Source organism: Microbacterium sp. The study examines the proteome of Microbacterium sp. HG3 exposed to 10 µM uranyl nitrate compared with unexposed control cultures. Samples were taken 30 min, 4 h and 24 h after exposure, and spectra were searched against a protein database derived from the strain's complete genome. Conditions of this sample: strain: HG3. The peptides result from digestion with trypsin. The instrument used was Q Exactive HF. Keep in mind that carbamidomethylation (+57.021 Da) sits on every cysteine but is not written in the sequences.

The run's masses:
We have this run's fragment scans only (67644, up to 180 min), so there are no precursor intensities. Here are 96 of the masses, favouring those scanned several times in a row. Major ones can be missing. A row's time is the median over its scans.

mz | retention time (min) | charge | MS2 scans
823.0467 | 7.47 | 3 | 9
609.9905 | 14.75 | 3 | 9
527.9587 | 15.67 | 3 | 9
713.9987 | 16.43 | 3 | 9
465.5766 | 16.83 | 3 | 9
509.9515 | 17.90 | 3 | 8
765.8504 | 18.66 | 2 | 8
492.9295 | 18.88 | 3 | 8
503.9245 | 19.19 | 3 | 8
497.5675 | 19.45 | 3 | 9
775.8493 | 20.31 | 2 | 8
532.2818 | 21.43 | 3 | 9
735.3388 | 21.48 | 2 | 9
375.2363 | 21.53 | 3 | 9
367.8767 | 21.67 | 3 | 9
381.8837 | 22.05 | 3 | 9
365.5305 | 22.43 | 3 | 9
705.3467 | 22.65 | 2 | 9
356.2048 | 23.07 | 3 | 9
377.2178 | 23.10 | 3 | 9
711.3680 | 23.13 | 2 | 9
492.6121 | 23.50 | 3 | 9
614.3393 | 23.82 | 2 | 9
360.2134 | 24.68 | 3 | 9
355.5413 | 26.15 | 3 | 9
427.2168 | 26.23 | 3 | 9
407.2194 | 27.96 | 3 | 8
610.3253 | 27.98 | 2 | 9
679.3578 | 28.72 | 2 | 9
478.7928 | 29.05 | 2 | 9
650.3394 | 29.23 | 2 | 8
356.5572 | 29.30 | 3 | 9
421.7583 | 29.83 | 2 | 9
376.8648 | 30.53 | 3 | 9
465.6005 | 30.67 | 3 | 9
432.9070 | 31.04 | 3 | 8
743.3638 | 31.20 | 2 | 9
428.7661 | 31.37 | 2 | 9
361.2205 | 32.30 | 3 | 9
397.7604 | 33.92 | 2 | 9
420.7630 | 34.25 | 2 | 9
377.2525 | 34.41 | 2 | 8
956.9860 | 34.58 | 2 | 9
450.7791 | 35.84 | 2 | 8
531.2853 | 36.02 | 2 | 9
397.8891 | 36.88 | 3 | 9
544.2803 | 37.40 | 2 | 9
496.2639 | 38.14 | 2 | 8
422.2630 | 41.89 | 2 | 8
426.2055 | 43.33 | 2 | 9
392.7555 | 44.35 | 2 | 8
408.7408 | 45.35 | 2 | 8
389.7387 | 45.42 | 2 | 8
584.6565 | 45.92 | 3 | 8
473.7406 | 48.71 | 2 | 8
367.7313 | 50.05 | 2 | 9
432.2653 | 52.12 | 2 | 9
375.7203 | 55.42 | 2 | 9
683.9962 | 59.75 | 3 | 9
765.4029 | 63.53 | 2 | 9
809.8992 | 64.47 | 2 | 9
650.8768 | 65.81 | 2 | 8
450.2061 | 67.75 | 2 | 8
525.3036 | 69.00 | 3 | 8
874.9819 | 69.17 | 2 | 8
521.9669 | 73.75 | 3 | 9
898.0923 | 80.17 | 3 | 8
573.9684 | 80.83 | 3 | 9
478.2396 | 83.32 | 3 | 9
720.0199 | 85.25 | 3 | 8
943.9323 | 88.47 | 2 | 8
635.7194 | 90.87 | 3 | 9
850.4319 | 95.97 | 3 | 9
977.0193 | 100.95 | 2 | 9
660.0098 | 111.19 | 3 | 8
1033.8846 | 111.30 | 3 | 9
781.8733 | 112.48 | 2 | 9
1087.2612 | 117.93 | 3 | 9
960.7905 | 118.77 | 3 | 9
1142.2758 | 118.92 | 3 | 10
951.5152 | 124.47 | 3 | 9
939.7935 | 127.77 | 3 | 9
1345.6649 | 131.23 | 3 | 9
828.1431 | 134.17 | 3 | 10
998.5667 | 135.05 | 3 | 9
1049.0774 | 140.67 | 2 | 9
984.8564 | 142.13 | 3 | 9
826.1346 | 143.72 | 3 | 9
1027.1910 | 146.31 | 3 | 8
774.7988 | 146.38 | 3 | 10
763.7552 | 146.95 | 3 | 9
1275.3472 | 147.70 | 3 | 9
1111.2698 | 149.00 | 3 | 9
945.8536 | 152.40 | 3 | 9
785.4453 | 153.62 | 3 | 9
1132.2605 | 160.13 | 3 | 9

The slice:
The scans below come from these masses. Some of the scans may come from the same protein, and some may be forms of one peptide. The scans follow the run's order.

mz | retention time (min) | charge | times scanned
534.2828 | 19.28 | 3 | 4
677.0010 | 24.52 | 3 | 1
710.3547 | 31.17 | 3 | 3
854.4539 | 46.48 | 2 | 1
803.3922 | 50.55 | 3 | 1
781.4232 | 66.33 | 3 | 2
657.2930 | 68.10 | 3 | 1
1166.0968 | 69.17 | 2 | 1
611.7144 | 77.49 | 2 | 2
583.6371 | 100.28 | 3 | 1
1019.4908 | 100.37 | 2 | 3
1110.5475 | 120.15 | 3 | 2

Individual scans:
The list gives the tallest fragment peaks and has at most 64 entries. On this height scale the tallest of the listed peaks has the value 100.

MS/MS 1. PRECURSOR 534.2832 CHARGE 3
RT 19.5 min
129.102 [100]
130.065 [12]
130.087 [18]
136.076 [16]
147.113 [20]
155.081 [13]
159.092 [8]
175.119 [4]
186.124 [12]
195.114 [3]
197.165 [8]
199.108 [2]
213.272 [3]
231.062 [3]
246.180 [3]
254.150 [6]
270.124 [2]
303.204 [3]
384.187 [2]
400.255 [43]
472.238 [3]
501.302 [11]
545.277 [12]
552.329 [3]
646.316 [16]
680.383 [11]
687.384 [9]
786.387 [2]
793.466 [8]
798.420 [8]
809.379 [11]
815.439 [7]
Suggested sequence: KLDDEGKQWTPGVK
P(correct): 90%
Alternatives: KLDEDGKQWTPGVK, probability 10%
Annotation, taking the likeliest candidate:
129.102 [100] "y1-H2O"
130.065 [12] "?"
130.087 [18] "y1-NH3"
136.076 [16] "?"
147.113 [20] "y1"
155.081 [13] "?"
159.092 [8] "immonium W"
175.119 [4] "?"
186.124 [12] "?"
195.114 [3] "?"
197.165 [8] "?"
199.108 [2] "?"
213.272 [3] "?"
231.062 [3] "?"
246.180 [3] "y2"
254.150 [6] "PGV internal"
270.124 [2] "?"
303.204 [3] "y3"
384.187 [2] "?"
400.255 [43] "y4"
472.238 [3] "b4"
501.302 [11] "y5"
545.277 [12] "?"
552.329 [3] "?"
646.316 [16] "?"
680.383 [11] "?"
687.384 [9] "y6"
786.387 [2] "b7"
793.466 [8] "?"
798.420 [8] "y7-NH3"
809.379 [11] "?"
815.439 [7] "y7"
Probably co-isolated: IGRPQQLYTGSPER [z=3] - 175.119: y1; 646.316: y6; 680.383: b6; 793.466: b7; 809.379: y7

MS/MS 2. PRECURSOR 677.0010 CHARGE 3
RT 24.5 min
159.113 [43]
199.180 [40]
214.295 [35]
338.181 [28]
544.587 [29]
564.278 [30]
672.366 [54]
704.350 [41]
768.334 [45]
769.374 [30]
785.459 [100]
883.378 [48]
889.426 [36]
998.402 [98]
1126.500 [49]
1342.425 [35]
Suggested sequence: KTQINSIYQNAGM[+15.9949]SCVAK
P(correct): 90%
Annotation:
159.113 [43] "y3^2"
199.180 [40] "?"
214.295 [35] "?"
338.181 [28] "?"
544.587 [29] "?"
564.278 [30] "y5"
672.366 [54] "b6"
704.350 [41] "?"
768.334 [45] "y7"
769.374 [30] "?"
785.459 [100] "b7"
883.378 [48] "?"
889.426 [36] "?"
998.402 [98] "?"
1126.500 [49] "?"
1342.425 [35] "?"

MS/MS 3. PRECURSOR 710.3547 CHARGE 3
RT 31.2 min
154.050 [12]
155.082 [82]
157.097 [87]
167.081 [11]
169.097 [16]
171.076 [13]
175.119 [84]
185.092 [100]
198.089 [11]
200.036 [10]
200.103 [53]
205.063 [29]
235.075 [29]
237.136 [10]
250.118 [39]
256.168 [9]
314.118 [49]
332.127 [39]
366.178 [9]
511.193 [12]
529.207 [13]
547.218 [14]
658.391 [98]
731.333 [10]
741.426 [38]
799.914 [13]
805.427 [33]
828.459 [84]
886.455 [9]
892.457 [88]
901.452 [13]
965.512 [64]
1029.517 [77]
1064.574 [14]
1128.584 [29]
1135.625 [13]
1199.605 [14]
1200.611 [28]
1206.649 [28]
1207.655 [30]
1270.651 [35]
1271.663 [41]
Suggested sequence: GAAPSM[+15.9949]GSAIAAVHSM[+15.9949]PTSVVR
P(correct): 90%
Annotation:
154.050 [12] "?"
155.082 [82] "?"
157.097 [87] "?"
167.081 [11] "?"
169.097 [16] "?"
171.076 [13] "?"
175.119 [84] "y1"
185.092 [100] "?"
198.089 [11] "?"
200.036 [10] "?"
200.103 [53] "b3"
205.063 [29] "?"
235.075 [29] "?"
237.136 [10] "?"
250.118 [39] "?"
256.168 [9] "AIA internal"
314.118 [49] "PSM[+15.9949]-H2O internal"
332.127 [39] "PSM[+15.9949] internal"
366.178 [9] "b5-H2O"
511.193 [12] "?"
529.207 [13] "?"
547.218 [14] "PSM[+15.9949]GSA internal"
658.391 [98] "y6"
731.333 [10] "?"
741.426 [38] "y7-CH4SO"
799.914 [13] "y16^2"
805.427 [33] "y7"
828.459 [84] "y8-CH4SO"
886.455 [9] "?"
892.457 [88] "y8"
901.452 [13] "?"
965.512 [64] "y9-CH4SO"
1029.517 [77] "y9"
1064.574 [14] "?"
1128.584 [29] "y10"
1135.625 [13] "y11-CH4SO"
1199.605 [14] "y11"
1200.611 [28] "?"
1206.649 [28] "?"
1207.655 [30] "?"
1270.651 [35] "y12"
1271.663 [41] "y12+i"

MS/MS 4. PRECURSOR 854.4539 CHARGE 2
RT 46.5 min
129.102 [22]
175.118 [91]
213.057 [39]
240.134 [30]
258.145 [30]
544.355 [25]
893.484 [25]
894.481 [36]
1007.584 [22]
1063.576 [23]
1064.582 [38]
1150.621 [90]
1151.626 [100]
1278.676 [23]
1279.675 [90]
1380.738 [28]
Suggested sequence: LSGATGASGLSFDQLKR
P(correct): 90%
Annotation:
129.102 [22] "?"
175.118 [91] "y1"
213.057 [39] "?"
240.134 [30] "b3-H2O"
258.145 [30] "b3"
544.355 [25] "y4"
893.484 [25] "y7"
894.481 [36] "?"
1007.584 [22] "?"
1063.576 [23] "y9"
1064.582 [38] "?"
1150.621 [90] "y10"
1151.626 [100] "y10+i"
1278.676 [23] "y12"
1279.675 [90] "?"
1380.738 [28] "?"

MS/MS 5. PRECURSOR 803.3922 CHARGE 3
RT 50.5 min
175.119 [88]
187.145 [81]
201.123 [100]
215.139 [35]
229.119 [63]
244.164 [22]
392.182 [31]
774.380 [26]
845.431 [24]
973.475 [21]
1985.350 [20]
Suggested sequence: DLYAQTQRELSEQANTQQQR isolated at M+1
P(correct): 85%
Protein: Uncharacterized protein (MLI01_31970, A0A4Y4BC04, Microbacterium maritypicum)
Annotation:
175.119 [88] "y1"
187.145 [81] "?"
201.123 [100] "a2"
215.139 [35] "?"
229.119 [63] "b2"
244.164 [22] "?"
392.182 [31] "b3"
774.380 [26] "y6"
845.431 [24] "y7"
973.475 [21] "y8"
1985.350 [20] "?"

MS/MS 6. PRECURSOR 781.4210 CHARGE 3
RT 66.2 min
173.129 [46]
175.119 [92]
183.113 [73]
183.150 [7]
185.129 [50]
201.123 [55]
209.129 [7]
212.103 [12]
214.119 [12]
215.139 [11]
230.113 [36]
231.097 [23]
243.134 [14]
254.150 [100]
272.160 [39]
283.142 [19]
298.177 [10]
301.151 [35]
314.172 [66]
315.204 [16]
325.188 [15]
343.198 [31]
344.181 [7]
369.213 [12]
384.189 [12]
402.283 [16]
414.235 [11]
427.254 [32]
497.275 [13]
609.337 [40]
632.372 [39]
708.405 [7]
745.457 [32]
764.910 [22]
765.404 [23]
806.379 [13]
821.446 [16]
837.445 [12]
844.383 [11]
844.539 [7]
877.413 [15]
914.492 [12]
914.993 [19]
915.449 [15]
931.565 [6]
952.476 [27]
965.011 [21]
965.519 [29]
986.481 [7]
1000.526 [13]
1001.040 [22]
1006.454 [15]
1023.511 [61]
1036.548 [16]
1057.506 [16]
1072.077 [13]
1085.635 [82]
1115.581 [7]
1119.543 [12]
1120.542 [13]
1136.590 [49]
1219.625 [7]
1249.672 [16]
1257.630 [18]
Suggested sequence: LSAAATWLGDRDPGSVLTEVKR
P(correct): 99%
Protein: Uncharacterized protein (MLI01_31970, A0A4Y4BC04, Microbacterium maritypicum)
Annotation:
173.129 [46] "a2"
175.119 [92] "y1"
183.113 [73] "b2-H2O"
183.150 [7] "?"
185.129 [50] "?"
201.123 [55] "b2"
209.129 [7] "?"
212.103 [12] "SAA-H2O internal"
214.119 [12] "AAA internal"
215.139 [11] "LT internal"
230.113 [36] "SAA internal"
231.097 [23] "TE internal"
243.134 [14] "?"
254.150 [100] "b3-H2O"
272.160 [39] "b3"
283.142 [19] "?"
298.177 [10] "?"
301.151 [35] "SAAA internal"
314.172 [66] "?"
315.204 [16] "a4"
325.188 [15] "b4-H2O"
343.198 [31] "b4"
344.181 [7] "LTE internal"
369.213 [12] "?"
384.189 [12] "?"
402.283 [16] "y3"
414.235 [11] "b5"
427.254 [32] "?"
497.275 [13] "b6-H2O"
609.337 [40] "?"
632.372 [39] "y5"
708.405 [7] "?"
745.457 [32] "y6"
764.910 [22] "y14^2"
765.404 [23] "y14^2+i"
806.379 [13] "?"
821.446 [16] "y15^2"
837.445 [12] "?"
844.383 [11] "?"
844.539 [7] "?"
877.413 [15] "?"
914.492 [12] "y16^2"
914.993 [19] "y16^2+i"
915.449 [15] "?"
931.565 [6] "y8"
952.476 [27] "?"
965.011 [21] "y17^2"
965.519 [29] "y17^2+i"
986.481 [7] "?"
1000.526 [13] "y18^2"
1001.040 [22] "?"
1006.454 [15] "?"
1023.511 [61] "?"
1036.548 [16] "?"
1057.506 [16] "?"
1072.077 [13] "?"
1085.635 [82] "y10"
1115.581 [7] "?"
1119.543 [12] "?"
1120.542 [13] "?"
1136.590 [49] "?"
1219.625 [7] "?"
1249.672 [16] "?"
1257.630 [18] "b12"
Probably co-isolated: ALEILADEVPDHLK [z=2] - 185.129: b2; 314.172: b3; 427.254: b4; 609.337: y5; 708.405: y6; 837.445: y7; 952.476: y8; 1023.511: y9; 1136.590: y10; 1249.672: y11

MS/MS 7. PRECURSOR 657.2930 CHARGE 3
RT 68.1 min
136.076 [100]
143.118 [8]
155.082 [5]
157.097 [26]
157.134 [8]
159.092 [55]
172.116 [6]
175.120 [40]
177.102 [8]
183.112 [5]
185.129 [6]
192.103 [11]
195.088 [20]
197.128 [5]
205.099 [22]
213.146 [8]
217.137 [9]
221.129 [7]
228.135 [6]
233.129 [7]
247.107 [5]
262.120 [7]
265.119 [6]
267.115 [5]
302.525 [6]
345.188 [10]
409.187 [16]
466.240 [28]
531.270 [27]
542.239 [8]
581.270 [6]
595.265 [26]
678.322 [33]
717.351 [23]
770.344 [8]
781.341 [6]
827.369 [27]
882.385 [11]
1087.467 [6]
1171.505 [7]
Suggested sequence: AFHGEVEGPYTWWSM[+15.9949]R isolated at M+1
P(correct): 99%
Annotation:
136.076 [100] "immonium Y"
143.118 [8] "?"
155.082 [5] "GP internal"
157.097 [26] "?"
157.134 [8] "?"
159.092 [55] "immonium W"
172.116 [6] "?"
175.120 [40] "y1"
177.102 [8] "?"
183.112 [5] "?"
185.129 [6] "?"
192.103 [11] "?"
195.088 [20] "HG internal"
197.128 [5] "?"
205.099 [22] "y3^2"
213.146 [8] "?"
217.137 [9] "?"
221.129 [7] "?"
228.135 [6] "?"
233.129 [7] "?"
247.107 [5] "YT-H2O internal"
262.120 [7] "?"
265.119 [6] "YT internal"
267.115 [5] "?"
302.525 [6] "?"
345.188 [10] "y3-CH4SO"
409.187 [16] "y3"
466.240 [28] "?"
531.270 [27] "y4-CH4SO"
542.239 [8] "b5"
581.270 [6] "?"
595.265 [26] "y4"
678.322 [33] "?"
717.351 [23] "y5-CH4SO"
770.344 [8] "b7"
781.341 [6] "y5"
827.369 [27] "b8"
882.385 [11] "y6"
1087.467 [6] "b10"
1171.505 [7] "?"

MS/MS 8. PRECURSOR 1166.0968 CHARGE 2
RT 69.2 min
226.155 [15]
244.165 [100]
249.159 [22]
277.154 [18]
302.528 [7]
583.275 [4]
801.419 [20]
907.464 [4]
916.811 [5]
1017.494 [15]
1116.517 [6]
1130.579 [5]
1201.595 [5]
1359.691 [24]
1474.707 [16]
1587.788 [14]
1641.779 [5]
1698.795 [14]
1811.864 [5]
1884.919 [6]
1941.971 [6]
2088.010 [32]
Suggested sequence: YILGPAELDGTAITDASAGRDPK
P(correct): 99%
Protein: Protein translocase subunit SecD (secD, A0AAD4A056, Microbacterium maritypicum)
Annotation:
226.155 [15] "y2-H2O"
244.165 [100] "y2"
249.159 [22] "a2"
277.154 [18] "b2"
302.528 [7] "?"
583.275 [4] "?"
801.419 [20] "y8"
907.464 [4] "?"
916.811 [5] "?"
1017.494 [15] "y10"
1116.517 [6] "?"
1130.579 [5] "b11"
1201.595 [5] "b12"
1359.691 [24] "y14"
1474.707 [16] "y15"
1587.788 [14] "y16"
1641.779 [5] "?"
1698.795 [14] "y17-H2O"
1811.864 [5] "?"
1884.919 [6] "y19"
1941.971 [6] "y20"
2088.010 [32] "b21"

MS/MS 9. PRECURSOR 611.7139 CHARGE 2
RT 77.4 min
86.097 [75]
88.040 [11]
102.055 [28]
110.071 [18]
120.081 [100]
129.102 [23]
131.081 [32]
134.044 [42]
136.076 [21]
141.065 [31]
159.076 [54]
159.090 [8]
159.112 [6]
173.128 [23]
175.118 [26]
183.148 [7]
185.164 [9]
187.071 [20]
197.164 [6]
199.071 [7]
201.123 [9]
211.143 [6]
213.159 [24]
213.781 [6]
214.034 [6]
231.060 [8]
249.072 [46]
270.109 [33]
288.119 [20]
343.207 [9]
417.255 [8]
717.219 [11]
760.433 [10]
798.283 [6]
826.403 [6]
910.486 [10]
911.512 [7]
Suggested sequence: not identified

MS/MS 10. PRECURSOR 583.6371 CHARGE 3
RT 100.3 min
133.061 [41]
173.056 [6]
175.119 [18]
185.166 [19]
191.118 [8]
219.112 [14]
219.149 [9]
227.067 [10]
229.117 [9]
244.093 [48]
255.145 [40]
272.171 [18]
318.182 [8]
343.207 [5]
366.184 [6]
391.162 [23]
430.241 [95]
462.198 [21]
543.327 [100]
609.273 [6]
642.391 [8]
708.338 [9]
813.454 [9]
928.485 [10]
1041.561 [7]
Suggested sequence: DQFAFVLDGNVISAPR
P(correct): 99%
Protein: Protein translocase subunit SecD (secD, A0AAD4A056, Microbacterium maritypicum)
Annotation:
133.061 [41] "?"
173.056 [6] "DG internal"
175.119 [18] "y1"
185.166 [19] "?"
191.118 [8] "FA-CO internal"
219.112 [14] "FA internal"
219.149 [9] "?"
227.067 [10] "b2-NH3"
229.117 [9] "LD internal"
244.093 [48] "b2"
255.145 [40] "y2-NH3"
272.171 [18] "y2"
318.182 [8] "AFV internal"
343.207 [5] "y3"
366.184 [6] "FAF internal"
391.162 [23] "b3"
430.241 [95] "y4"
462.198 [21] "b4"
543.327 [100] "y5"
609.273 [6] "b5"
642.391 [8] "y6"
708.338 [9] "b6"
813.454 [9] "y8"
928.485 [10] "y9"
1041.561 [7] "y10"

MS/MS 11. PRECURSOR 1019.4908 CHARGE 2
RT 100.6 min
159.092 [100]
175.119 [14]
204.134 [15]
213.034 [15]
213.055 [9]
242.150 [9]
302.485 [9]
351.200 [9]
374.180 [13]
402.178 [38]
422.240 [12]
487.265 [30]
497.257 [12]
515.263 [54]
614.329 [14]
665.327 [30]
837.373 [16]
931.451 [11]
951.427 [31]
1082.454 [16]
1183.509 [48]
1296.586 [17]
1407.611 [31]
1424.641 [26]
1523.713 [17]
Suggested sequence: SGAWLVQLTMNGDGADAFGK
P(correct): 99%
Protein: Protein translocase subunit SecD (secD, A0AAD4A056, Microbacterium maritypicum)
Annotation:
159.092 [100] "immonium W"
175.119 [14] "?"
204.134 [15] "y2"
213.034 [15] "?"
213.055 [9] "?"
242.150 [9] "QL internal"
302.485 [9] "?"
351.200 [9] "y3"
374.180 [13] "a4"
402.178 [38] "b4"
422.240 [12] "y4"
487.265 [30] "a5"
497.257 [12] "b5-H2O"
515.263 [54] "b5"
614.329 [14] "b6"
665.327 [30] "y7"
837.373 [16] "y9"
931.451 [11] "?"
951.427 [31] "y10"
1082.454 [16] "y11"
1183.509 [48] "y12"
1296.586 [17] "y13"
1407.611 [31] "y14-NH3"
1424.641 [26] "y14"
1523.713 [17] "y15"

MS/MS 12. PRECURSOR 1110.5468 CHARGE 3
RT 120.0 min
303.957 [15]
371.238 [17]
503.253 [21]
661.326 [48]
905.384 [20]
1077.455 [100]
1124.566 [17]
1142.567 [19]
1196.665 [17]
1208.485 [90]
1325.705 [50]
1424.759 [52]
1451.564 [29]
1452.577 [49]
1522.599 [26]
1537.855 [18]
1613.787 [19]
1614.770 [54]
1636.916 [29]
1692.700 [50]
Suggested sequence: no confident match

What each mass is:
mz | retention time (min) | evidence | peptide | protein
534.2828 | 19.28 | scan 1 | KLDDEGKQWTPGVK | -
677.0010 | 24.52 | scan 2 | KTQINSIYQNAGM[+15.9949]SCVAK | -
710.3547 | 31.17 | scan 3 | GAAPSM[+15.9949]GSAIAAVHSM[+15.9949]PTSVVR | -
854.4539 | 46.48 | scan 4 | LSGATGASGLSFDQLKR | -
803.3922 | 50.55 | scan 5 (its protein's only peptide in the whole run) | DLYAQTQRELSEQANTQQQR isolated at M+1 | Uncharacterized protein (A0A4Y4BC04) (rests on one peptide)
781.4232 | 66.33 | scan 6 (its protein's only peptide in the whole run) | LSAAATWLGDRDPGSVLTEVKR | Uncharacterized protein (A0A4Y4BC04) (rests on one peptide)
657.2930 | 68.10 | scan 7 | AFHGEVEGPYTWWSM[+15.9949]R isolated at M+1 | -
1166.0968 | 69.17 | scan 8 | YILGPAELDGTAITDASAGRDPK | secD
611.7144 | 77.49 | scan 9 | unassigned | -
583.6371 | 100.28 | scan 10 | DQFAFVLDGNVISAPR | secD
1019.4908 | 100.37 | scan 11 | SGAWLVQLTMNGDGADAFGK | secD
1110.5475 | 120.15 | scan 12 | unassigned | -

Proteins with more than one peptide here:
- Scans 5 and 6: 2 peptides of Uncharacterized protein (MLI01_31970, A0A4Y4BC04, Microbacterium maritypicum). These scans cover residues 66-85 and 121-142 of its 231 residues.
- Scans 8, 10 and 11: 3 peptides of Protein translocase subunit SecD (secD, A0AAD4A056, Microbacterium maritypicum). These scans cover residues 217-259 and 276-291 of its 582 residues.